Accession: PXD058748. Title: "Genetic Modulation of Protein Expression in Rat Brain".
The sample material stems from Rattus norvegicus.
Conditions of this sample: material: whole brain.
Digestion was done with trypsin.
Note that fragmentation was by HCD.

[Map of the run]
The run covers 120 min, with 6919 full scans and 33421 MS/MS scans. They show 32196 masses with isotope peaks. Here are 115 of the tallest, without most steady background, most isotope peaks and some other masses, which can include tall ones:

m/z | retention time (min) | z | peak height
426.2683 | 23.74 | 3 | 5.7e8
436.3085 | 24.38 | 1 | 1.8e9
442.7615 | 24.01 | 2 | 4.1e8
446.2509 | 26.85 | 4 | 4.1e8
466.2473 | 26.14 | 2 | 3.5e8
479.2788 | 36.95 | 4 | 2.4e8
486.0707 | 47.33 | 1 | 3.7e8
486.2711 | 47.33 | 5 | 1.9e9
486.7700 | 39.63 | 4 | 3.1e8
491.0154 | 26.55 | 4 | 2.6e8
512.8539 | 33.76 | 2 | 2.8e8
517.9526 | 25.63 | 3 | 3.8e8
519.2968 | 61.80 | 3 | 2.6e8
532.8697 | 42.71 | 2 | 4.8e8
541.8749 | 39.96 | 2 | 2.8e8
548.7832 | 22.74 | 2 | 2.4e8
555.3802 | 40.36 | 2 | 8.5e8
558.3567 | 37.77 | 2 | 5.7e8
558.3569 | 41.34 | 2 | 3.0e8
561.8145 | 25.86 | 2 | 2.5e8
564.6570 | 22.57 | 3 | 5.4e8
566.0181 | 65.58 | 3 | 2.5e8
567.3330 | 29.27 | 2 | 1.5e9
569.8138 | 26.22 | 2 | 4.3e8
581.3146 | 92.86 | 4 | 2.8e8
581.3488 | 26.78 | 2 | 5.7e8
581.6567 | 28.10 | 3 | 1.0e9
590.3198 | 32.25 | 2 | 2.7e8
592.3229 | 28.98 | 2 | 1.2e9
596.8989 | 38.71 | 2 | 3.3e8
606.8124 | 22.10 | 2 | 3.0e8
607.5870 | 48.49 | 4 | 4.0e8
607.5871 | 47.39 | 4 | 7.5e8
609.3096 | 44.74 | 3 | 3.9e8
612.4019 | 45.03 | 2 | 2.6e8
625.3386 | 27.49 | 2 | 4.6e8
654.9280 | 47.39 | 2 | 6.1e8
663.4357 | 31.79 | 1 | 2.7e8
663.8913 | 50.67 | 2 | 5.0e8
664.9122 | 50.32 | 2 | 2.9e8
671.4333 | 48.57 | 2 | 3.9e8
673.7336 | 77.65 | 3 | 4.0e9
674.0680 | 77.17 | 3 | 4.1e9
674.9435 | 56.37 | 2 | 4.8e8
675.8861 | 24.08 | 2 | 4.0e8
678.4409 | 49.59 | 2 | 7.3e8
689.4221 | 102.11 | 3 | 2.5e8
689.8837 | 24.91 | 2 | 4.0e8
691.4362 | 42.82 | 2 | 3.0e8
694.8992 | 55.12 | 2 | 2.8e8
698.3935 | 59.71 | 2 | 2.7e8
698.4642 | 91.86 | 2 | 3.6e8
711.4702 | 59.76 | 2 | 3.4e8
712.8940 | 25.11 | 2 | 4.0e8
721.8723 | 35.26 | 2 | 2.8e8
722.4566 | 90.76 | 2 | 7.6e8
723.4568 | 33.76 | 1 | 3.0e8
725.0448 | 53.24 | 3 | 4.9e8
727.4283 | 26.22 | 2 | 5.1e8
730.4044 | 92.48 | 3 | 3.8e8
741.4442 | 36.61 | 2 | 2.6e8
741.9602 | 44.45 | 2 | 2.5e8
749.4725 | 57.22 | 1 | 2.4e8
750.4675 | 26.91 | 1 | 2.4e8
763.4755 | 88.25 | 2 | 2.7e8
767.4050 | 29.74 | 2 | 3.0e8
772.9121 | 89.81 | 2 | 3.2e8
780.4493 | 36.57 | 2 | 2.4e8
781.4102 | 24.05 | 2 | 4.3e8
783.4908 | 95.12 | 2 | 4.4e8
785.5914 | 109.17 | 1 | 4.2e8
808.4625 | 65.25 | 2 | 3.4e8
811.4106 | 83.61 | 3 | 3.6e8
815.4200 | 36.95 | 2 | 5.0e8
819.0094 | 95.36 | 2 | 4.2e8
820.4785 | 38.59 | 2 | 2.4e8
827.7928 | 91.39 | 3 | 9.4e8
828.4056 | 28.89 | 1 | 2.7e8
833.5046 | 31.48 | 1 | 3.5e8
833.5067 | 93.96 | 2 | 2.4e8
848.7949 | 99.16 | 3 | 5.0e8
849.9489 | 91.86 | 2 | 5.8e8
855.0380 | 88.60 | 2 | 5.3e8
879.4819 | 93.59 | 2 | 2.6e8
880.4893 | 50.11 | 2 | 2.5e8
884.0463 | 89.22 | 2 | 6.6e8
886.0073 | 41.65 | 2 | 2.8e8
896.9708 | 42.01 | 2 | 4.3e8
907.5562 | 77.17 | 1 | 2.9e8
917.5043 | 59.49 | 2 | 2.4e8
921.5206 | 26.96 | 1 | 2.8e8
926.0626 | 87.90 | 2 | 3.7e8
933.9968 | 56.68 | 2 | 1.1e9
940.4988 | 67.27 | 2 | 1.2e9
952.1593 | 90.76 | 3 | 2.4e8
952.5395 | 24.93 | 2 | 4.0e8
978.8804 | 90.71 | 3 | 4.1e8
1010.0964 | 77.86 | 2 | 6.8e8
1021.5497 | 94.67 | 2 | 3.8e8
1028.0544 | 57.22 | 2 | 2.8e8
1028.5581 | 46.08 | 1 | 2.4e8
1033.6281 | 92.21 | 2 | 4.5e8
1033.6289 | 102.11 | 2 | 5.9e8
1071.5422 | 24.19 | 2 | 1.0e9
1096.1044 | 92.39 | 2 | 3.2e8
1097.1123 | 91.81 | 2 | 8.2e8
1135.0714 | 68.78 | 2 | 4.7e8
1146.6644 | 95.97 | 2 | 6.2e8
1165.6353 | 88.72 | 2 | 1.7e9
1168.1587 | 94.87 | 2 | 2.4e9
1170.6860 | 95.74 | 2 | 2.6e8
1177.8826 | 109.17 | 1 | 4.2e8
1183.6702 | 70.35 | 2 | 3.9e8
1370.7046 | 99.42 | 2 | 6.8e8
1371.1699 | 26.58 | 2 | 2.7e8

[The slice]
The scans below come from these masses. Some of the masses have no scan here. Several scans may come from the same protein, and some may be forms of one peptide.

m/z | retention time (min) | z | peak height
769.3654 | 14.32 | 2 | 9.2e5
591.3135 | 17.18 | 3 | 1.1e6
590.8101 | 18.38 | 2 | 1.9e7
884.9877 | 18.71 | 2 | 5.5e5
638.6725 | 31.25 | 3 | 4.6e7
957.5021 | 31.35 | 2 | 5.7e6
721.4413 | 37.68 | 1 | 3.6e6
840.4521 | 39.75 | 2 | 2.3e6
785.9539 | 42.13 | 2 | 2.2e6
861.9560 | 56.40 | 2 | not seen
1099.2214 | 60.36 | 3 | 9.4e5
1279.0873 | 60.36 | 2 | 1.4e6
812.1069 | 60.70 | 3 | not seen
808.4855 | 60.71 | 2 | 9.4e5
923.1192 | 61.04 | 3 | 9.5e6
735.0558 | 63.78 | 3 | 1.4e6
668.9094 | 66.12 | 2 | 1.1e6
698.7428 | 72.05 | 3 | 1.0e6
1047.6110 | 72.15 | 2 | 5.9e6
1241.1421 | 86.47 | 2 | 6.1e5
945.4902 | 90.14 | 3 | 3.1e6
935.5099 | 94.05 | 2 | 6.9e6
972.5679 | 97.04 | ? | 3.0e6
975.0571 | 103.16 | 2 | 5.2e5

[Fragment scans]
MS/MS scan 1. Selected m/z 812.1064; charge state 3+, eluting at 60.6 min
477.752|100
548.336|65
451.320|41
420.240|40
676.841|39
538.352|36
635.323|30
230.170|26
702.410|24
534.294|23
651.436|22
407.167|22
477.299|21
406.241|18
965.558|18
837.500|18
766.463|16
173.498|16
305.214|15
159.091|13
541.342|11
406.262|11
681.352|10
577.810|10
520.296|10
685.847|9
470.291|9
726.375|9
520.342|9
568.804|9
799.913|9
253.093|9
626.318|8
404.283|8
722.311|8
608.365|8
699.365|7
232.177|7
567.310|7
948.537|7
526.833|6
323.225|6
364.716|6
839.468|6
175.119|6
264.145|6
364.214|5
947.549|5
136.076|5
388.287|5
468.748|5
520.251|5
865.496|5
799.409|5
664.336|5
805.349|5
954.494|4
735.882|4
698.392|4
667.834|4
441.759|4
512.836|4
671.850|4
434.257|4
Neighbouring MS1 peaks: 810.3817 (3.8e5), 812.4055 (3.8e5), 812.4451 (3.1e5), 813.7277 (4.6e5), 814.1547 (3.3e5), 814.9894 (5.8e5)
Peak labels: int(HD) (253.093) | intact tag (305.214) | b1 (406.262) | int(PGHD) (407.167) | b6 2+ (420.240) | y1 (451.320) | b7-H2O 2+ (468.748) | b2 (477.299) | b7 2+ (477.752) | int(PGHDL) (520.251) | a3 (520.342) | b8 2+ (534.294) | y2 (538.352) | b3 (548.336) | b9-H2O 2+ (568.804) | b9 2+ (577.810) | b10-H2O 2+ (626.318) | b10 2+ (635.323) | y3 (651.436) | b11-H2O 2+ (676.841) | b11 2+ (685.847) | b5 (702.410) | b12-H2O 2+ (726.375) | y4 (766.463) | b13 2+ (799.409) | b13 2+ iso1 (799.913) | y5 (837.500) | b6 (839.468) | y6-H2O (947.549) | y6-NH3 (948.537) | b7 (954.494) | y6 (965.558)
Peptide matches:
1. (tmtpro)-TAAPGHDLSDTVQADLSK(tmtpro) (confidence 99%)
Protein: Leucine rich repeats and calponin homology domain containing 1 (Lrch1, F7FCE7)

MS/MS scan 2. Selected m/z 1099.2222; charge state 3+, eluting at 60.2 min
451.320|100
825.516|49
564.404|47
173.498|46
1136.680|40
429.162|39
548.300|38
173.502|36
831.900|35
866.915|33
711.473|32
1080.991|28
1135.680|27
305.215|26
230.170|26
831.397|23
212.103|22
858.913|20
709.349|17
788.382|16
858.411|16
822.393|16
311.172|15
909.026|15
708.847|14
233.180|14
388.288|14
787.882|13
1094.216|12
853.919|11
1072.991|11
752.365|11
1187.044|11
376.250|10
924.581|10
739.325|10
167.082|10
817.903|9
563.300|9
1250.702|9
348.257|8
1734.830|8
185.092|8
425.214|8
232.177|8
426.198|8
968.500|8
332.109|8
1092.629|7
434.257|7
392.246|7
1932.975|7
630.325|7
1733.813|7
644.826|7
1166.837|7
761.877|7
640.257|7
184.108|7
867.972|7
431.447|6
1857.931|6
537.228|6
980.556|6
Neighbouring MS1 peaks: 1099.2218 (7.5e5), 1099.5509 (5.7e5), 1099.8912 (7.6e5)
Peak labels: int(PS-H2O) (167.082) | int(PN-CO) (184.108) | int(PS) (185.092) | int(PN) (212.103) | intact tag (305.215) | int(PNV) (311.172) | int(SED) (332.109) | a1 (348.257) | b1 (376.250) | int(PNVN) (425.214) | int(DPNV) (426.198) | int(PSED) (429.162) | y1 (451.320) | b3 (548.300) | y2 (564.404) | int(PSEDPN) (640.257) | b11 2+ (708.847) | b11 2+ iso1 (709.349) | y3 (711.473) | b12 2+ (752.365) | b13 2+ (787.882) | b13 2+ iso1 (788.382) | b14-H2O 2+ (822.393) | y4 (825.516) | b14 2+ (831.397) | b14 2+ iso1 (831.900) | b15-NH3 2+ (858.411) | b15-NH3 2+ iso1 (858.913) | b15 2+ (866.915) | y5 (924.581) | b19 2+ (1080.991) | y7 (1135.680) | y8 (1250.702)
Peptide matches:
1. (tmtpro)-AGDGRPC(cam)PTAESASAPSEDPNVNFLK(tmtpro) (confidence 99%)
Protein: Sequestosome-1 (Sqstm1, O08623)

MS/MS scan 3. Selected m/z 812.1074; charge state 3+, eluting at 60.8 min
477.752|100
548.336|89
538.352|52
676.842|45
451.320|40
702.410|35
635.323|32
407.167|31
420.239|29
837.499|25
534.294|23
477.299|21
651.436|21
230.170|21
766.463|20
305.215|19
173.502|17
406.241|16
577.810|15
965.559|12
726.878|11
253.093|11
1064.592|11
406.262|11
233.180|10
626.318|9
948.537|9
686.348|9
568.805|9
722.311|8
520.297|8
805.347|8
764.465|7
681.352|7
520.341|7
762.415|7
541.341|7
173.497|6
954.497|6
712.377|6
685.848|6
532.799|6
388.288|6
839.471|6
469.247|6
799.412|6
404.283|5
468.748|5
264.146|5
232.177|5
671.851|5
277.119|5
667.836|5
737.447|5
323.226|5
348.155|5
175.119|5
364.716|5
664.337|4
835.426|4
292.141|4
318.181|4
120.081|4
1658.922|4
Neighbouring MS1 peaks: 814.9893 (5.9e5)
The same precursor as scan 1 and at about the same time. Recurring here: that scan's b11 2+, b13 2+, y1, y2, y3, y4, y5 and y6.
Peak labels: int(HD) (253.093) | int(PGH) (292.141) | intact tag (305.215) | b1 (406.262) | int(PGHD) (407.167) | b6 2+ (420.239) | y1 (451.320) | b7-H2O 2+ (468.748) | b7-H2O 2+ iso1 (469.247) | b2 (477.299) | b7 2+ (477.752) | a3 (520.341) | b8 2+ (534.294) | y2 (538.352) | b3 (548.336) | b9-H2O 2+ (568.805) | b9 2+ (577.810) | b10-H2O 2+ (626.318) | b10 2+ (635.323) | y3 (651.436) | b11-H2O 2+ (676.842) | b11 2+ (685.848) | b11 2+ iso1 (686.348) | b5 (702.410) | y4 (766.463) | b13 2+ (799.412) | y5 (837.499) | b6 (839.471) | y6-NH3 (948.537) | b7 (954.497) | y6 (965.559)
Peptide matches:
1. (tmtpro)-TAAPGHDLSDTVQADLSK(tmtpro) (confidence 99%)
Protein: Leucine rich repeats and calponin homology domain containing 1 (Lrch1, F7FCE7)

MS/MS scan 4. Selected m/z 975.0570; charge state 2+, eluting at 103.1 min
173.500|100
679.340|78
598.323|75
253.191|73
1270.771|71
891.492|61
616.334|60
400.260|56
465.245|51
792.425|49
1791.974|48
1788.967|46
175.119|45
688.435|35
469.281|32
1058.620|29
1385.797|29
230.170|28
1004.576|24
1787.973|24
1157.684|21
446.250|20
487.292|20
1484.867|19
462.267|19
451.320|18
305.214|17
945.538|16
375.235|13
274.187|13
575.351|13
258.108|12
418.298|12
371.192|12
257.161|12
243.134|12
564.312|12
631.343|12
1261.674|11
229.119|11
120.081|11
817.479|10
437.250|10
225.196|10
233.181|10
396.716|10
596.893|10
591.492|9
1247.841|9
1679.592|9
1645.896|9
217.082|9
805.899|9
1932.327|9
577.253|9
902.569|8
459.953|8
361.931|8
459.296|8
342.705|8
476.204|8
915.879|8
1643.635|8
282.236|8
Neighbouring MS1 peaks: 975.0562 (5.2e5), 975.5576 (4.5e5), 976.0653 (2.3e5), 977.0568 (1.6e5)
Peak labels: y1 (175.119) | int(DL) (229.119) | int(EL) (243.134) | y2-NH3 (257.161) | int(QE) (258.108) | y2 (274.187) | intact tag (305.214) | int(IQE) (371.192) | y3 (375.235) | a1 (437.250) | y4 (462.267) | b1 (465.245) | b2 (564.312) | y5 (575.351) | b3 (679.340) | y6 (688.435) | b4 (792.425) | y7 (817.479) | b5 (891.492) | y8 (945.538) | b6 (1004.576) | y9 (1058.620) | y10 (1157.684) | b8 (1261.674) | y11 (1270.771) | y12 (1385.797) | y13 (1484.867)
Peptide matches:
1. (tmtpro)-C(cam)VDLVIQELISTVR (confidence 99%)
Protein: Dynamin-2 (Dnm2, P39052)

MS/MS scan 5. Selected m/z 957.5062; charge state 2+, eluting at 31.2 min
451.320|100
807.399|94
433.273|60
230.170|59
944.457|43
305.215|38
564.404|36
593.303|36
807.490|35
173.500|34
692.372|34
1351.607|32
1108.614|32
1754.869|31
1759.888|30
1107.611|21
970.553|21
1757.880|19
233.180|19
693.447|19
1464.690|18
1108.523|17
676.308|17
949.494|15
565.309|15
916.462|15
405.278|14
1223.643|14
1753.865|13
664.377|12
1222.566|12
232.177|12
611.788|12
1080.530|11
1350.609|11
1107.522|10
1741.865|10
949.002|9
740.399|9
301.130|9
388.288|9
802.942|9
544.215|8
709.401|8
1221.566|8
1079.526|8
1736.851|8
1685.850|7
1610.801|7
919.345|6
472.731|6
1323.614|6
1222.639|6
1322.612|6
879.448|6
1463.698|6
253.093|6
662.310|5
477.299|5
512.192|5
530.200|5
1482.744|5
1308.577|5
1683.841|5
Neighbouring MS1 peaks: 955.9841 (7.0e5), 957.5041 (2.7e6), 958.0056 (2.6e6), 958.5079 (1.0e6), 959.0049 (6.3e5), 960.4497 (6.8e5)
Peak labels: int(DH) (253.093) | int(HY) (301.130) | intact tag (305.215) | a1 (405.278) | b1 (433.273) | y1 (451.320) | b5 2+ (472.731) | int(C(cam)VDH) (512.192) | int(DHYN) (530.200) | int(HYNE) (544.215) | y2 (564.404) | a2 (565.309) | b2 (593.303) | a3 (664.377) | b3 (692.372) | y3 (693.447) | b4 (807.399) | y4 (807.490) | a5 (916.462) | b5 (944.457) | y5 (970.553) | a6 (1079.526) | b6 (1107.522) | y6 (1107.611) | b7 (1221.566) | b7 iso1 (1222.566) | y7 (1222.639) | a8 (1322.612) | a8 iso1 (1323.614) | b8 (1350.609) | b9 (1463.698)
Peptide matches:
1. (tmtpro)-QC(cam)VDHYNEIK(tmtpro) (confidence 99%)
Protein: NADH dehydrogenase [ubiquinone] 1 alpha subcomplex subunit 10, mitochondrial (Ndufa10, Q561S0)

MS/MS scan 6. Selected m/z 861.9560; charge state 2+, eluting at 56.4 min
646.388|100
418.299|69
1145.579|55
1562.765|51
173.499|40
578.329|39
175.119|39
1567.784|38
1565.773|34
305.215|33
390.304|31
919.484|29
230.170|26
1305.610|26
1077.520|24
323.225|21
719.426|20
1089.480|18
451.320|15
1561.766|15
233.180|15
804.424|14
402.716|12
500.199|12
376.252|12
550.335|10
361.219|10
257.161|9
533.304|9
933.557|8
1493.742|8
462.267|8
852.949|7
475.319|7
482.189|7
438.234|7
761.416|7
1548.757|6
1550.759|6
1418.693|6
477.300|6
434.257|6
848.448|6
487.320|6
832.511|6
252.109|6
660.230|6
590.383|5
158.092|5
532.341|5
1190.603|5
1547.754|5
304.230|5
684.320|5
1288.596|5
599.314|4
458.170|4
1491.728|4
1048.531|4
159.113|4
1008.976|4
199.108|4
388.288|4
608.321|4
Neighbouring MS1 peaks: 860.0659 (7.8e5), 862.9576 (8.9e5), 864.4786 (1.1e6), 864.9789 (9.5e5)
Peak labels: y1-NH3 (158.092) | y1 (175.119) | y2-NH3 (257.161) | intact tag (305.215) | y3 (361.219) | a1 (390.304) | b1 (418.299) | int(C(cam)PEA) (458.170) | y4 (462.267) | int(PEASD) (500.199) | y5 (533.304) | a2 (550.335) | b2 (578.329) | y6 (646.388) | y7 (761.416) | b4 (804.424) | y8 (848.448) | parent-H2O 2+ (852.949) | y9 (919.484) | y10 (1048.531) | b7 (1077.520) | y11 (1145.579) | b8 (1190.603) | y12 (1305.610)
Peptide matches:
1. (tmtpro)-LC(cam)PEASDIATSVR (confidence 99%)
Protein: RUN and FYVE domain-containing protein 1 (Rufy1, F1LR42)

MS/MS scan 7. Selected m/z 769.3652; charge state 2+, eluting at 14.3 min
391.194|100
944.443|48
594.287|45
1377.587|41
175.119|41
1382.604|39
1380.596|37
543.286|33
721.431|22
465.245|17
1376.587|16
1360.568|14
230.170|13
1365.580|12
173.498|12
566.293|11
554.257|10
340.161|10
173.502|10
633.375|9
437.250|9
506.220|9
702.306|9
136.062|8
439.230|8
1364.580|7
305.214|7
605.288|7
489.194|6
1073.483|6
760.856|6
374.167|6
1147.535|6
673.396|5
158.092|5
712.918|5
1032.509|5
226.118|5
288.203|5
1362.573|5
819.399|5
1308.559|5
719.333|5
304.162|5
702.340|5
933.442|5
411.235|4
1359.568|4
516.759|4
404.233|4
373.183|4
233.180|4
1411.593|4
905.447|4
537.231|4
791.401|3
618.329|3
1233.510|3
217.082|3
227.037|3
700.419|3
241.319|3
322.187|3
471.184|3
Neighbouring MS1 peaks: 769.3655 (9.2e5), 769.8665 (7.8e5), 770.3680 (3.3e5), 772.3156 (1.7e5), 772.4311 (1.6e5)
Peak labels: y1-NH3 (158.092) | y1 (175.119) | int(SE) (217.082) | int(PQ) (226.118) | y2 (304.162) | intact tag (305.214) | int(PQN) (340.161) | y3-H2O (373.183) | y3-NH3 (374.167) | y3 (391.194) | a1 (437.250) | int(PQNV) (439.230) | b1 (465.245) | y4-NH3 (489.194) | y4 (506.220) | int(PQNVD) (554.257) | a2 (566.293) | b2 (594.287) | y5 (605.288) | y6-NH3 (702.306) | y6 (719.333) | parent-NH3 2+ (760.856) | a4 (791.401) | b4 (819.399) | a5 (905.447) | b5 (933.442) | y8 (944.443) | b6 (1032.509) | y9 (1073.483) | b7 (1147.535)
Peptide matches:
1. (tmtpro)-C(cam)EPQNVDSER (confidence 99%)
Protein: BMP/retinoic acid-inducible neural-specific protein 1 (Brinp1, Q925T8)

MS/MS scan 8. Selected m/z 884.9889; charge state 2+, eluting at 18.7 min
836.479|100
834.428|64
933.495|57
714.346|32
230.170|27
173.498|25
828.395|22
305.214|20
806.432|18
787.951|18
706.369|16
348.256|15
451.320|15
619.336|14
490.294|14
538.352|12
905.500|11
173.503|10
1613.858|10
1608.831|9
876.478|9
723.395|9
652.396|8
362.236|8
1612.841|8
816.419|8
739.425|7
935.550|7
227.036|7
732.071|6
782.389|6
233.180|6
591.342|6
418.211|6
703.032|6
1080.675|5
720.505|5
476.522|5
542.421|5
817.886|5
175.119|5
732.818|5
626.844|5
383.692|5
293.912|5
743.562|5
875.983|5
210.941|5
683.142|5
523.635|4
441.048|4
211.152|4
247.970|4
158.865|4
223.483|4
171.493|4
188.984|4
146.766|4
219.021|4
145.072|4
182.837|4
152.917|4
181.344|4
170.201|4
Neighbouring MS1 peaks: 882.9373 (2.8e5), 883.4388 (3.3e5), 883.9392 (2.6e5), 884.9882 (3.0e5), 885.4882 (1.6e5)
Peak labels: intact tag (305.214) | b1 (362.236) | y1 (451.320) | b2 (490.294) | y2 (538.352) | a3 (591.342) | b3 (619.336) | y3 (652.396) | b4 (706.369) | y4 (739.425) | a5 (806.432) | b5-H2O (816.419) | b5 (834.428) | y5 (836.479) | parent-H2O 2+ (875.983) | parent-NH3 2+ (876.478) | a6 (905.500) | b6 (933.495) | y6 (935.550)
Peptide matches:
1. (tmtpro)-GQESQVPSNSK(tmtpro) (confidence 99%)
Protein: Protein phosphatase 1 regulatory subunit (Ppp1r12c, A0A0G2K4R1)

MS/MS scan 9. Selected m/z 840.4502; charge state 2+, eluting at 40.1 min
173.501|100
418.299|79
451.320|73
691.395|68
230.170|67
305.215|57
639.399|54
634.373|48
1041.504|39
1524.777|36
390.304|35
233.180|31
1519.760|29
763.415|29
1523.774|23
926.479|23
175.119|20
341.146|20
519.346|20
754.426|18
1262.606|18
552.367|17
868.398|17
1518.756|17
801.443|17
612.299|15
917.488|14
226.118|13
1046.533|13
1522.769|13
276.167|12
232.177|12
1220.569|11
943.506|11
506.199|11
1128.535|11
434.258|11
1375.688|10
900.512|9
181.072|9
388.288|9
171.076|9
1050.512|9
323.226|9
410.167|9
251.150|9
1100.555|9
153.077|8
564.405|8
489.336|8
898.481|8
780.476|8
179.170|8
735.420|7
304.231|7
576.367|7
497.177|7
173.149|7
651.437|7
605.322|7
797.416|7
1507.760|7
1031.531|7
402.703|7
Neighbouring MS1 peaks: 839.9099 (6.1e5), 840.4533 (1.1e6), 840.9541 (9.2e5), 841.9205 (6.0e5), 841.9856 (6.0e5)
Peak labels: intact tag (305.215) | a1 (390.304) | b1 (418.299) | y1 (451.320) | b2 (519.346) | y2 (552.367) | b3 (634.373) | y3 (639.399) | a4 (735.420) | y4 (754.426) | b4 (763.415) | a5 (898.481) | y5 (917.488) | b5 (926.479) | b6 (1041.504) | y6 (1046.533) | b7 (1128.535) | y8 (1262.606)
Peptide matches:
1. (tmtpro)-LTDEYDSTK(tmtpro) (confidence 99%)
Protein: Secretogranin-3 (Scg3, P47868)
Apparently also in the isolation window: (tmtpro)-ENGPVVETVK(tmtpro)/2 at m/z 840.49, with b3 (605.322) | y3 (651.437) | y4 (780.476) | b5 (801.443) | b6 (900.512)

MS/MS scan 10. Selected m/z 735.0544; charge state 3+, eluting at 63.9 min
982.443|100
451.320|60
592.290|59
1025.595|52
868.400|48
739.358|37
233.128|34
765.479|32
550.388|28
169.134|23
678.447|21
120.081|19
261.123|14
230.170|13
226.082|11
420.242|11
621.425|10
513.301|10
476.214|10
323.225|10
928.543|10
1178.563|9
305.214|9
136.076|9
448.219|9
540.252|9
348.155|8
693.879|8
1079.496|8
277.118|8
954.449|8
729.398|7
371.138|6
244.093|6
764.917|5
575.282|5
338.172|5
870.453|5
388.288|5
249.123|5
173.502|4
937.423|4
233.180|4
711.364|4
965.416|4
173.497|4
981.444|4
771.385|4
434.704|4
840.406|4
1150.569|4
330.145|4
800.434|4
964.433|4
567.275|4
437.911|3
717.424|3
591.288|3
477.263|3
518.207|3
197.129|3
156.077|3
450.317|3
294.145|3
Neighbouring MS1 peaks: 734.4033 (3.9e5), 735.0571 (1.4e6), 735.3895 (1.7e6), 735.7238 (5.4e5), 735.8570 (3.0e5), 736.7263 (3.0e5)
Peak labels: Imm-F (120.081) | Imm-Y (136.076) | int(PV-CO) (169.134) | int(PV) (197.129) | int(EN-H2O) (226.082) | int(PY-CO) (233.128) | int(EN) (244.093) | int(FE-CO) (249.123) | int(PY) (261.123) | int(FE) (277.118) | intact tag (305.214) | int(PYS-H2O) (330.145) | int(PYS) (348.155) | b1 (420.242) | y1 (451.320) | int(PYSGA) (476.214) | b2 (477.263) | y7 2+ (513.301) | y2 (550.388) | int(PYSGAV) (575.282) | b3 (592.290) | y3 (621.425) | y4 (678.447) | a4 (711.364) | b4 (739.358) | y5 (765.479) | a5 (840.406) | b5 (868.400) | y6 (928.543) | a6 (954.449) | b6-H2O (964.433) | b6-NH3 (965.416) | b6 (982.443) | y7 (1025.595) | b7 (1079.496) | a8 (1150.569) | b8 (1178.563)
Peptide matches:
1. (tmtpro)-DGDFENPVPYSGAVK(tmtpro) (confidence 99%)
Protein: Endoplasmic reticulum resident protein 29 (Erp29, P52555)

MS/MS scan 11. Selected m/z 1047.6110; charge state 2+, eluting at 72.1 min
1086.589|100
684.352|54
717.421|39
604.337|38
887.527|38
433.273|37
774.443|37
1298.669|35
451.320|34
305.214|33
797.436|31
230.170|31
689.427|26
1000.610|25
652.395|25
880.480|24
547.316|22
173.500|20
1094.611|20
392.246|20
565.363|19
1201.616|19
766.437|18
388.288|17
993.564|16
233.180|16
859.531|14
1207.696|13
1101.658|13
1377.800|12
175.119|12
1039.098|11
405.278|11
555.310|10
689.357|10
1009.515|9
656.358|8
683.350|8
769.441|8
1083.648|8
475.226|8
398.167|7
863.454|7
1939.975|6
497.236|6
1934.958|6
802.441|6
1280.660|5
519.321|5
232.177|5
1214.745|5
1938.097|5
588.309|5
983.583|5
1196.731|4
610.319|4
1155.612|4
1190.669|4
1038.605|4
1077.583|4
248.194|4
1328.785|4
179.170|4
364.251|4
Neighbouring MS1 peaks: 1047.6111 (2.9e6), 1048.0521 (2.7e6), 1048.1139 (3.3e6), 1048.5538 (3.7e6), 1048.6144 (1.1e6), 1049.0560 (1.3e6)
Peak labels: intact tag (305.214) | a1 (405.278) | b1 (433.273) | y1 (451.320) | a2 (519.321) | b2 (547.316) | y2 (565.363) | b3 (604.337) | y3 (652.395) | a4 (689.427) | b4 (717.421) | y4 (766.437) | b5 (774.443) | a6 (859.531) | y5-NH3 (863.454) | y5 (880.480) | b6 (887.527) | b7-NH3 (983.583) | y6 (993.564) | b7 (1000.610) | parent-H2O 2+ (1038.605) | parent-NH3 2+ (1039.098) | y7-NH3 (1077.583) | b8-H2O (1083.648) | y7 (1094.611) | b8 (1101.658) | y8-NH3 (1190.669) | b9-H2O (1196.731) | y8 (1207.696) | b9 (1214.745) | b10 (1328.785) | y10 (1377.800)
Peptide matches:
1. (tmtpro)-QNGIGILTLNNSNK(tmtpro) (confidence 99%)
Protein: Ethylmalonyl-CoA decarboxylase (Echdc1, Q6AYG5)

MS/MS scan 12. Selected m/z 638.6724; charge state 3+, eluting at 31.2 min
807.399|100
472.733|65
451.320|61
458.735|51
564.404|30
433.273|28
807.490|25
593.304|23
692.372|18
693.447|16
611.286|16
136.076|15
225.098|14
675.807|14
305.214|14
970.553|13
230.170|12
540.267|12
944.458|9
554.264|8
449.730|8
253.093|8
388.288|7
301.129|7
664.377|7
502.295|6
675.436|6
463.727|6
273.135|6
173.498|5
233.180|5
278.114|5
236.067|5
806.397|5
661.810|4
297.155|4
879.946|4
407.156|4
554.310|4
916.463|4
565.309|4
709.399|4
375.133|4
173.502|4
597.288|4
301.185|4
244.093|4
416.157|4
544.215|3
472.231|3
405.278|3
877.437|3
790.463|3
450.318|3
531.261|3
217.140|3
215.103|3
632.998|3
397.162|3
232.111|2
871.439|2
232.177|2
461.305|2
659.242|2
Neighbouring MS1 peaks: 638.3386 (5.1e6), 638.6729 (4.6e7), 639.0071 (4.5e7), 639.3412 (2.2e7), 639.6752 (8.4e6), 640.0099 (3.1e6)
Same neutral mass as scan 5, in a different charge state and at about the same time. Shared peaks include scan 5's b4, b5, b5 2+, y1, y2, y3, y4 and y5.
Peak labels: Imm-Y (136.076) | int(VD) (215.103) | int(DH-CO) (225.098) | int(NE) (244.093) | int(DH) (253.093) | int(HY-CO) (273.135) | int(YN) (278.114) | int(HY) (301.129) | intact tag (305.214) | int(C(cam)VD) (375.133) | a1 (405.278) | int(YNE) (407.156) | int(DHY) (416.157) | b1 (433.273) | y1 (451.320) | b5-H2O 2+ (463.727) | b5 2+ (472.733) | int(HYNE) (544.215) | b6 2+ (554.264) | y6 2+ (554.310) | y2 (564.404) | a2 (565.309) | b2 (593.304) | b7 2+ (611.286) | parent-NH3 3+ (632.998) | a3 (664.377) | y3-H2O (675.436) | b8 2+ (675.807) | b3 (692.372) | y3 (693.447) | y4-NH3 (790.463) | b4 (807.399) | y4 (807.490) | a5 (916.463) | b5 (944.458) | y5 (970.553)
Peptide matches:
1. (tmtpro)-QC(cam)VDHYNEIK(tmtpro) (confidence 99%)
Protein: NADH dehydrogenase [ubiquinone] 1 alpha subcomplex subunit 10, mitochondrial (Ndufa10, Q561S0)

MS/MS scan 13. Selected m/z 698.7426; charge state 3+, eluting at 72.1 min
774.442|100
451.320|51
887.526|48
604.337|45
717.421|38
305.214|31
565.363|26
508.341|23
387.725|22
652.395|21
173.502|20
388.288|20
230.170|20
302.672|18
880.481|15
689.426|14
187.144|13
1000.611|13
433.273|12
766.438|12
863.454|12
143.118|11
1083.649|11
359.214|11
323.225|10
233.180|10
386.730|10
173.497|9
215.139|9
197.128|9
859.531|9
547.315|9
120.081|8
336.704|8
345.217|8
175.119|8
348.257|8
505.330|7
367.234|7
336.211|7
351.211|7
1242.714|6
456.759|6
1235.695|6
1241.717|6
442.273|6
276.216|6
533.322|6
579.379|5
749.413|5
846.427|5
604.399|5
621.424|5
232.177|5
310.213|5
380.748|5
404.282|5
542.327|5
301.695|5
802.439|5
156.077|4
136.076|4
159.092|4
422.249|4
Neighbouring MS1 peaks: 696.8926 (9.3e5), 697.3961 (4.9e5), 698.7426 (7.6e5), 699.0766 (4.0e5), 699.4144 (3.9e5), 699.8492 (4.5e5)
The same neutral mass as scan 11, in a different charge state and at about the same time. Recurring here: that scan's b5, b6, b7, y1, y2, y3, y4 and y5.
Peak labels: int(LT-CO) (187.144) | int(LT-H2O) (197.128) | int(LT) (215.139) | intact tag (305.214) | b1 (433.273) | y1 (451.320) | b2 (547.315) | y2 (565.363) | b3 (604.337) | y3 (652.395) | a4 (689.426) | b4 (717.421) | y4-NH3 (749.413) | y4 (766.438) | b5 (774.442) | a6 (859.531) | y5-NH3 (863.454) | y5 (880.481) | b6 (887.526) | b7 (1000.611) | b8-H2O (1083.649)
Peptide matches:
1. (tmtpro)-QNGIGILTLNNSNK(tmtpro) (confidence 99%)
Protein: Ethylmalonyl-CoA decarboxylase (Echdc1, Q6AYG5)

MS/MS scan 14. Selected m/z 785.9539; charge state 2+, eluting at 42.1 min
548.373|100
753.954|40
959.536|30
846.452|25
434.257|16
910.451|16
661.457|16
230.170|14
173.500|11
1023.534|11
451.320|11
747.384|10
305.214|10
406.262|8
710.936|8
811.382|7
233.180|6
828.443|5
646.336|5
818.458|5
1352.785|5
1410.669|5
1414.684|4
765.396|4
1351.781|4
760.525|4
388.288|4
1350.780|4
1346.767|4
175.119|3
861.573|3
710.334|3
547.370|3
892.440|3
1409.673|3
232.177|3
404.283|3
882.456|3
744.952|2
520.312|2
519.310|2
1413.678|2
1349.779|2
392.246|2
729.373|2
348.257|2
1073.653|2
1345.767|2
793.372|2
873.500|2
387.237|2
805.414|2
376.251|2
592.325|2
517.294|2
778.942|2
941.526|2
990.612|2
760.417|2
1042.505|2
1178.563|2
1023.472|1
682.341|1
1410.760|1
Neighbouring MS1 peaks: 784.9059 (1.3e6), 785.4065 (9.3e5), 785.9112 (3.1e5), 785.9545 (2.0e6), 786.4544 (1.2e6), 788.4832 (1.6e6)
Peak labels: intact tag (305.214) | a1 (406.262) | b1 (434.257) | y1 (451.320) | b2-CH4SO (517.294) | y2 (548.373) | b3-CH4SO (646.336) | y3 (661.457) | a3 (682.341) | b3 (710.334) | b4-CH4SO (747.384) | parent-CH4SO 2+ (753.954) | y4 (760.525) | b4-H2O (793.372) | b4 (811.382) | b5-CH4SO (846.452) | y5 (861.573) | a5 (882.456) | b5-H2O (892.440) | b5 (910.451) | b6-CH4SO (959.536) | y6 (990.612) | b6 (1023.534) | y7-CH4SO (1073.653)
Peptide matches:
1. (tmtpro)-EM(ox)ETVIPK(tmtpro) (confidence 99%)
Protein: Oxysterol-binding protein-related protein 1 (Osbpl1a, Q8K4M9)

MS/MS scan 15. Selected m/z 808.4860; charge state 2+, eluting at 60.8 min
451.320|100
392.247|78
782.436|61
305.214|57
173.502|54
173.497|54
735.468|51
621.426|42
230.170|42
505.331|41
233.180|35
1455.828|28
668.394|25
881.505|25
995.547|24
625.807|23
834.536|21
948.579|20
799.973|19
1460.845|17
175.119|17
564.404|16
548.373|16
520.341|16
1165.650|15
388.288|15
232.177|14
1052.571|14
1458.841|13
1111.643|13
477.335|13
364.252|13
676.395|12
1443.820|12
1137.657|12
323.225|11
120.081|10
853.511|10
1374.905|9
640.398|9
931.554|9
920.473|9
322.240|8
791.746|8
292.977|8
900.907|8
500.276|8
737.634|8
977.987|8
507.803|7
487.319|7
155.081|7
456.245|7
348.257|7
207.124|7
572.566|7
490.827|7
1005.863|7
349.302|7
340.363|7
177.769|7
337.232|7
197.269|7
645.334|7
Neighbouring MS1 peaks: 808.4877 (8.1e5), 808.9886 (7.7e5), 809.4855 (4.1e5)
Peak labels: intact tag (305.214) | a1 (364.252) | b1 (392.247) | y1 (451.320) | a2 (477.335) | b2-H2O (487.319) | b2 (505.331) | y2 (564.404) | y3 (621.426) | a3 (640.398) | b3 (668.394) | y4 (735.468) | b4 (782.436) | parent-NH3 2+ (799.973) | y5 (834.536) | a5 (853.511) | b5 (881.505) | y6-NH3 (931.554) | y6 (948.579) | b6 (995.547) | b7 (1052.571) | y7 (1111.643) | a8 (1137.657) | b8 (1165.650)
Peptide matches:
1. (tmtpro)-SLYNVNGLK(tmtpro) (confidence 99%)
Protein: Aspartate-beta-hydroxylase (Asph, A0ABK0M848)

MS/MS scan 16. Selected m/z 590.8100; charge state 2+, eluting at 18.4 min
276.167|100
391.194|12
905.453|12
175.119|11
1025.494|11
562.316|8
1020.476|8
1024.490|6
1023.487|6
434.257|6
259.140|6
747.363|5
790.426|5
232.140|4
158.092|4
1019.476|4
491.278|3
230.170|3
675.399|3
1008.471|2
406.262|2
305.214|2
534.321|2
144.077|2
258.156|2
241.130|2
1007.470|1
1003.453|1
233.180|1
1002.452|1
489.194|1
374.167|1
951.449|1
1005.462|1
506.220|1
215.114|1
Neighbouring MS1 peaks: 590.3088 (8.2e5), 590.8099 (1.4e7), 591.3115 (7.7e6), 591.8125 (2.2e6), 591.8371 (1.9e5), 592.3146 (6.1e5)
Peak labels: y1-NH3 (158.092) | y1 (175.119) | y2-H2O (258.156) | y2-NH3 (259.140) | y2 (276.167) | intact tag (305.214) | y3-NH3 (374.167) | y3 (391.194) | a1 (406.262) | b1 (434.257) | y4-NH3 (489.194) | b2 (491.278) | y4 (506.220) | a3 (534.321) | b3 (562.316) | b4 (675.399) | y7 (747.363) | b5 (790.426) | b6 (905.453)
Peptide matches:
1. (tmtpro)-EGALDDTR (confidence 99%)
Protein: Clusterin (Clu, P05371)

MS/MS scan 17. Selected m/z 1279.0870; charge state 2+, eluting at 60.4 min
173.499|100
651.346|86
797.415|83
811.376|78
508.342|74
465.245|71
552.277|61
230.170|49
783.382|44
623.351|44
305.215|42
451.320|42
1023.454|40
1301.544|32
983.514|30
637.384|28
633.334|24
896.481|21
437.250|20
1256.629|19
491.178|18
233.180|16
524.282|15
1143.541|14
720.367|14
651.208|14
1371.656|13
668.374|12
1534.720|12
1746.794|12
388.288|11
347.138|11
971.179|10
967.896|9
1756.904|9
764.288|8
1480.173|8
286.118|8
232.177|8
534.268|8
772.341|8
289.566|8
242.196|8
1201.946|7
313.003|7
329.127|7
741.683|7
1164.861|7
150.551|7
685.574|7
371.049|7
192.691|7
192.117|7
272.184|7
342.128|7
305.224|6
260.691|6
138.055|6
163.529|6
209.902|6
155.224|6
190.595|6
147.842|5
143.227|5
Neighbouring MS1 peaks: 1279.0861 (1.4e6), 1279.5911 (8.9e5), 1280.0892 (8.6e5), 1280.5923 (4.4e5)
Peak labels: intact tag (305.215) | int(SVC(cam)-H2O) (329.127) | int(SVC(cam)) (347.138) | a1 (437.250) | y1 (451.320) | b1 (465.245) | int(PDYD) (491.178) | y2 (508.342) | a2 (524.282) | b2-H2O (534.268) | b2 (552.277) | a3 (623.351) | b3-H2O (633.334) | y3 (637.384) | b3 (651.346) | int(PDYDLC(cam)) (764.288) | a4 (783.382) | y4 (797.415) | b4 (811.376) | y5 (896.481) | y6 (983.514) | b6 (1023.454) | y7 (1143.541) | y8 (1256.629) | b8 (1301.544) | y9 (1371.656) | y10 (1534.720) | y12 (1746.794)
Peptide matches:
1. (tmtpro)-C(cam)SVC(cam)PDYDLC(cam)SVC(cam)EGK(tmtpro) (confidence 99%)
Protein: Sequestosome-1 (Sqstm1, O08623)

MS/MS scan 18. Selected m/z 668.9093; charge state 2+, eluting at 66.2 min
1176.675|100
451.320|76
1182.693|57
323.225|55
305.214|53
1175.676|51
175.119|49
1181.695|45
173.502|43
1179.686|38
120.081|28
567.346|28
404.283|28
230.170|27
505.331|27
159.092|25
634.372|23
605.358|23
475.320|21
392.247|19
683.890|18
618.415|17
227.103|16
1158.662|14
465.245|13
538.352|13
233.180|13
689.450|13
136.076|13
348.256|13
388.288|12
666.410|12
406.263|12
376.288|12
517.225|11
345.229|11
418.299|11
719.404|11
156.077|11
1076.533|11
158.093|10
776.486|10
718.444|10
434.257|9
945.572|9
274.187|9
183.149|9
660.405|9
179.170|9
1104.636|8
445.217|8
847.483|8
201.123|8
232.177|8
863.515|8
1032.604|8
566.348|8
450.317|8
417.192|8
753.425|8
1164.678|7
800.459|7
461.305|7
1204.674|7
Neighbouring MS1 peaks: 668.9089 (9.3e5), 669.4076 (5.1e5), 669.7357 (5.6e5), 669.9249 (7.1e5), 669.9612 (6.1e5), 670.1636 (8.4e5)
Peak labels: y1-NH3 (158.093) | y1 (175.119) | y2 (274.187) | intact tag (305.214) | b1 (392.247) | b2 (505.331) | b3 (618.415) | b4 (689.450) | y7 (719.404) | b5 (776.486) | b6 (863.515) | y9 (945.572)
Peptide matches:
1. (tmtpro)-SLLASSLSVR (confidence 99%)
Protein: Ethylmalonyl-CoA decarboxylase (Echdc1, Q6AYG5)

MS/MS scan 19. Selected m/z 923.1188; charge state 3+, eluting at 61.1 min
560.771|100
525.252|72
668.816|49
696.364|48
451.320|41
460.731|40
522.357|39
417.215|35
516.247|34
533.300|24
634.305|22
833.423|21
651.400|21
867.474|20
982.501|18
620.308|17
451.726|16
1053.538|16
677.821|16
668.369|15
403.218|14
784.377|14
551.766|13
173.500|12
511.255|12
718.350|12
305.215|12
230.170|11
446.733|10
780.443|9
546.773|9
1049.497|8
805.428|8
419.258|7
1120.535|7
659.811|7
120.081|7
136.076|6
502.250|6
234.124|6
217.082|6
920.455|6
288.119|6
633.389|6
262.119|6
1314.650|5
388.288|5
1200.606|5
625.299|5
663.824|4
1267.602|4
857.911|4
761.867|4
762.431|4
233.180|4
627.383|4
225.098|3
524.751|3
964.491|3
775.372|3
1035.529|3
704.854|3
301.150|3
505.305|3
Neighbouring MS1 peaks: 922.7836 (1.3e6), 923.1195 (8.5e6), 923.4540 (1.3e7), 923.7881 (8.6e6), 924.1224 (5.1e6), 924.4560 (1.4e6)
Peak labels: Imm-F (120.081) | Imm-Y (136.076) | int(SE) (217.082) | int(HS) (225.098) | int(NF-CO) (234.124) | int(NF) (262.119) | int(SEA) (288.119) | int(SVN) (301.150) | intact tag (305.215) | b4 2+ (417.215) | b1 (419.258) | y1 (451.320) | b5-H2O 2+ (451.726) | b5 2+ (460.731) | a2 (505.305) | b6-H2O 2+ (516.247) | y2 (522.357) | b6 2+ (525.252) | b2 (533.300) | b7-H2O 2+ (551.766) | b7 2+ (560.771) | b8-H2O 2+ (625.299) | y3-H2O (633.389) | b8 2+ (634.305) | y3 (651.400) | a3 (668.369) | b9-H2O 2+ (668.816) | b9 2+ (677.821) | b3 (696.364) | b10-H2O 2+ (718.350) | y4-H2O (762.431) | b11-H2O 2+ (775.372) | y4 (780.443) | b11 2+ (784.377) | a4 (805.428) | b4 (833.423) | b12 2+ (857.911) | y5 (867.474) | b5 (920.455) | y6-H2O (964.491) | y6 (982.501) | y7-H2O (1035.529) | b6 (1049.497) | y7 (1053.538) | b7 (1120.535) | y8 (1200.606) | b8 (1267.602) | y9 (1314.650)
Peptide matches:
1. (tmtpro)-NNYHSEAFSVNFADSEEAK(tmtpro) (confidence 99%)
Protein: Alpha-1-antiproteinase (Serpina1, P17475)

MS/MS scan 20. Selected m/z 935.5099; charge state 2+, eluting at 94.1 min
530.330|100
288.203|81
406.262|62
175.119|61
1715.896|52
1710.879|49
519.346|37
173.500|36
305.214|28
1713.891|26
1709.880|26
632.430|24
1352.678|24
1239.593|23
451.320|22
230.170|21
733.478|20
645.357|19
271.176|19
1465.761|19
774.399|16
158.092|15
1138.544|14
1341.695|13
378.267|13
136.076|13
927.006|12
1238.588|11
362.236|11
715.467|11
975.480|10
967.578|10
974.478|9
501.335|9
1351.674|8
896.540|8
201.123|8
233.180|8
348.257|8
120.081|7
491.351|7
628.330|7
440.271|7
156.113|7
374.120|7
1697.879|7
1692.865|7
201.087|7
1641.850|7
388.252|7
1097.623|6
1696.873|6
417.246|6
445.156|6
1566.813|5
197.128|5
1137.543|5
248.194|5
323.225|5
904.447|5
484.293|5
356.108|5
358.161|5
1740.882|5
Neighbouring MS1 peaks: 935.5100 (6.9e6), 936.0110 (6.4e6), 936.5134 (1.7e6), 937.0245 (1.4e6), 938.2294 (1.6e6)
Peak labels: Imm-Y (136.076) | y1-NH3 (158.092) | y1 (175.119) | int(AE) (201.087) | y2-NH3 (271.176) | y2 (288.203) | intact tag (305.214) | int(EED-H2O) (356.108) | int(EDL) (358.161) | int(EED) (374.120) | a1 (378.267) | b1 (406.262) | y3 (417.246) | int(AEED) (445.156) | a2 (491.351) | b2-H2O (501.335) | b2 (519.346) | y4 (530.330) | y5-NH3 (628.330) | b3 (632.430) | y5 (645.357) | b4-H2O (715.467) | b4 (733.478) | y6 (774.399) | b5 (896.540) | b6 (967.578) | y8 (974.478) | y8 iso1 (975.480) | y9 (1137.543) | y10 (1238.588) | y11 (1351.674)
Peptide matches:
1. (tmtpro)-TILTYAEEDLELR (confidence 99%)
Protein: Dedicator of cytokinesis 7 (Dock7, A0A8I6ACL2)

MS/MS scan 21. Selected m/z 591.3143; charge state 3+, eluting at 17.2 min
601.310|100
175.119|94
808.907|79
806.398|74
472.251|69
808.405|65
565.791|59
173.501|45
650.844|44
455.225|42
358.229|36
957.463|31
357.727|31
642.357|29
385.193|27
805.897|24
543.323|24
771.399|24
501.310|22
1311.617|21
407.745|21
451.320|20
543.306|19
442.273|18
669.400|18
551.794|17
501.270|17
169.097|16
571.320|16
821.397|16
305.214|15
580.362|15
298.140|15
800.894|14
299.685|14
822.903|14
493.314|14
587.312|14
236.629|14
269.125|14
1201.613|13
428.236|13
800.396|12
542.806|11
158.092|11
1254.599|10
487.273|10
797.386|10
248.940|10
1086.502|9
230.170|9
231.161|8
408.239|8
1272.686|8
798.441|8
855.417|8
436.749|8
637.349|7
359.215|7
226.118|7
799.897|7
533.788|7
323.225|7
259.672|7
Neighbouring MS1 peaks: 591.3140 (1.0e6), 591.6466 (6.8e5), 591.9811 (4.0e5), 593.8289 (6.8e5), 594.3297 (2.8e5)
Peak labels: y1-NH3 (158.092) | int(PA) (169.097) | y1 (175.119) | int(GPA) (226.118) | b1 2+ (231.161) | y4 2+ (236.629) | b2 2+ (259.672) | int(PAE) (298.140) | b3-NH3 2+ (299.685) | intact tag (305.214) | b5 2+ (408.239) | b6-NH3 2+ (428.236) | b6 2+ (436.749) | y4-NH3 (455.225) | y4 (472.251) | b7 2+ (501.270) | b2-NH3 (501.310) | b8 2+ (565.791) | y5 (571.320) | b9 2+ (601.310) | y6 (642.357) | b10 2+ (650.844) | b4-NH3 (669.400) | y7 (771.399) | b5-NH3 (798.441) | y9 (957.463) | y10 (1086.502) | b9 (1201.613) | y12 (1254.599) | y13 (1311.617)
Peptide matches:
1. (tmtpro)-RGPAEGEEAVPAER (confidence 99%)
Protein: Protein phosphatase 1 regulatory subunit (Ppp1r12c, A0A0G2K4R1)

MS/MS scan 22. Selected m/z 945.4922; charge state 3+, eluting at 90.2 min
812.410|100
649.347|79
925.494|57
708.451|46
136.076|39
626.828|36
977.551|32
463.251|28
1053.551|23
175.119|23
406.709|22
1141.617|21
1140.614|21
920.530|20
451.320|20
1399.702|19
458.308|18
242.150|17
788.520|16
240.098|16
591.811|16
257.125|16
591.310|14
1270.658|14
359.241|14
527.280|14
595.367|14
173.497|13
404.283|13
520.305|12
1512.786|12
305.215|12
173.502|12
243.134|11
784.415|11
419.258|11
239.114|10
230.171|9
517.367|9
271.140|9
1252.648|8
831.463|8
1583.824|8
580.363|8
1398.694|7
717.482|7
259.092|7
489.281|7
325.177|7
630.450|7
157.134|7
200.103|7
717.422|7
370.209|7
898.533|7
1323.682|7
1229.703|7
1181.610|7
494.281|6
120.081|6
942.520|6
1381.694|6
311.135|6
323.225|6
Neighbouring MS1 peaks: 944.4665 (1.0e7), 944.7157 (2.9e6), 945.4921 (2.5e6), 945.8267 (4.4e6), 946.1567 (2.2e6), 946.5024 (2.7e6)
Peak labels: Imm-Y (136.076) | y1 (175.119) | int(QA) (200.103) | int(LQ) (242.150) | int(LE) (243.134) | int(QQ) (257.125) | int(EE) (259.092) | int(QAA) (271.140) | intact tag (305.215) | y3 (359.241) | int(LQQ) (370.209) | b1 (419.258) | y4 (458.308) | y9 2+ (489.281) | b2 (520.305) | y5 (595.367) | b3 (649.347) | y6 (708.451) | a4 (784.415) | b4 (812.410) | y8 (920.530) | b5 (925.494) | y9 (977.551) | b6 (1053.551) | y10 (1140.614) | y10 iso1 (1141.617) | b7 (1181.610) | b8 (1252.648) | b9 (1323.682) | y12 (1398.694)
Peptide matches:
1. (tmtpro)-NTEYLQQAALEEYGPDLHVALR (confidence 99%)
Protein: Sorting nexin 14 (Snx14, A0A8I6AT69)

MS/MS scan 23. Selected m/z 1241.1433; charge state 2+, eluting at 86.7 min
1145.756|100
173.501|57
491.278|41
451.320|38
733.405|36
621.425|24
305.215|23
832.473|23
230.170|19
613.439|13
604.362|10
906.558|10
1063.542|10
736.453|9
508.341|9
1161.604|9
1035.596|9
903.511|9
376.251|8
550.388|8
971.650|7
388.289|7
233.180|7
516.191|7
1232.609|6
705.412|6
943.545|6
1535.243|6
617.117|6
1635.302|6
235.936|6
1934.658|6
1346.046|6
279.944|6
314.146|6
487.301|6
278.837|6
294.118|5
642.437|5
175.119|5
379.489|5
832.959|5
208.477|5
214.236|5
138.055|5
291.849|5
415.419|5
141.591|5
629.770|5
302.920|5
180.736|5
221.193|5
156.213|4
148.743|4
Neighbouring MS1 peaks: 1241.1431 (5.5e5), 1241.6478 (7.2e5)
Peak labels: intact tag (305.215) | b1 (376.251) | y1 (451.320) | b2 (491.278) | y2 (550.388) | b3 (604.362) | y3 (621.425) | a4 (705.412) | b4 (733.405) | y4 (736.453) | b5 (832.473) | b6 (903.511) | y6 (906.558) | y7 (1035.596) | b7 (1063.542)
Peptide matches:
1. (tmtpro)-ADIEVAC(cam)YGYEGIDAVK(tmtpro) (confidence 99%)
Protein: Eukaryotic translation initiation factor 2 subunit 1 (Eif2s1, P68101)

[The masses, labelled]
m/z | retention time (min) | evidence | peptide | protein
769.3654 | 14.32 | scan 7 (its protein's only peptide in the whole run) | (tmtpro)-C(cam)EPQNVDSER | Brinp1 (rests on one peptide)
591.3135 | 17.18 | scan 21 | (tmtpro)-RGPAEGEEAVPAER | Ppp1r12c
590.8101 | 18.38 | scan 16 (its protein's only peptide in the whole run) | (tmtpro)-EGALDDTR | Clu (rests on one peptide)
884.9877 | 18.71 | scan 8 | (tmtpro)-GQESQVPSNSK(tmtpro) | Ppp1r12c
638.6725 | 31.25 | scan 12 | (tmtpro)-QC(cam)VDHYNEIK(tmtpro) | Ndufa10
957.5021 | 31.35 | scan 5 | (tmtpro)-QC(cam)VDHYNEIK(tmtpro) | Ndufa10
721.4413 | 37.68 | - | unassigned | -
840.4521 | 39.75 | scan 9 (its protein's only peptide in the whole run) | (tmtpro)-LTDEYDSTK(tmtpro) | Scg3 (rests on one peptide)
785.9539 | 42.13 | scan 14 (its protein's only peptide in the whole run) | (tmtpro)-EM(ox)ETVIPK(tmtpro) | Osbpl1a (rests on one peptide)
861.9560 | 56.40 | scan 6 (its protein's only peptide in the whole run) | (tmtpro)-LC(cam)PEASDIATSVR | Rufy1 (rests on one peptide)
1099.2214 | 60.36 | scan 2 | (tmtpro)-AGDGRPC(cam)PTAESASAPSEDPNVNFLK(tmtpro) | Sqstm1
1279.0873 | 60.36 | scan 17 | (tmtpro)-C(cam)SVC(cam)PDYDLC(cam)SVC(cam)EGK(tmtpro) | Sqstm1
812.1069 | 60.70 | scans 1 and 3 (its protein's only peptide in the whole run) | (tmtpro)-TAAPGHDLSDTVQADLSK(tmtpro) | Lrch1 (rests on one peptide)
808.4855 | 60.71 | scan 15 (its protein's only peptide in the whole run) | (tmtpro)-SLYNVNGLK(tmtpro) | Asph (rests on one peptide)
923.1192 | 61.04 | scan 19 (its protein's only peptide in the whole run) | (tmtpro)-NNYHSEAFSVNFADSEEAK(tmtpro) | Serpina1 (rests on one peptide)
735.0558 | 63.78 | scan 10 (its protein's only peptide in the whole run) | (tmtpro)-DGDFENPVPYSGAVK(tmtpro) | Erp29 (rests on one peptide)
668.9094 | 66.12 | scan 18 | (tmtpro)-SLLASSLSVR | Echdc1
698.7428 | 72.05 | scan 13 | (tmtpro)-QNGIGILTLNNSNK(tmtpro) | Echdc1
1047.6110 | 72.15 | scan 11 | (tmtpro)-QNGIGILTLNNSNK(tmtpro) | Echdc1
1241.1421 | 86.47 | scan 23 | (tmtpro)-ADIEVAC(cam)YGYEGIDAVK(tmtpro) | Eif2s1
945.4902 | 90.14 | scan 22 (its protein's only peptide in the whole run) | (tmtpro)-NTEYLQQAALEEYGPDLHVALR | Snx14 (rests on one peptide)
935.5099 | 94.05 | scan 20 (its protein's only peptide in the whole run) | (tmtpro)-TILTYAEEDLELR | Dock7 (rests on one peptide)
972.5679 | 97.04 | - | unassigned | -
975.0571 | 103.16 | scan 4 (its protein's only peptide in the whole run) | (tmtpro)-C(cam)VDLVIQELISTVR | Dnm2 (rests on one peptide)

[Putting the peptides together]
- Scans 2 and 17: 2 peptides of Sequestosome-1 (Sqstm1, O08623). These scans cover residues 139-154 and 210-235 of its 439 residues.
- Scans 8 and 21: 2 peptides of Protein phosphatase 1 regulatory subunit (Ppp1r12c, A0A0G2K4R1). These scans cover residues 333-343 and 635-648 of its 784 residues.
- Scans 11, 13 and 18: 2 peptides of Ethylmalonyl-CoA decarboxylase (Echdc1, Q6AYG5). These scans cover residues 4-13 and 53-66 of its 299 residues.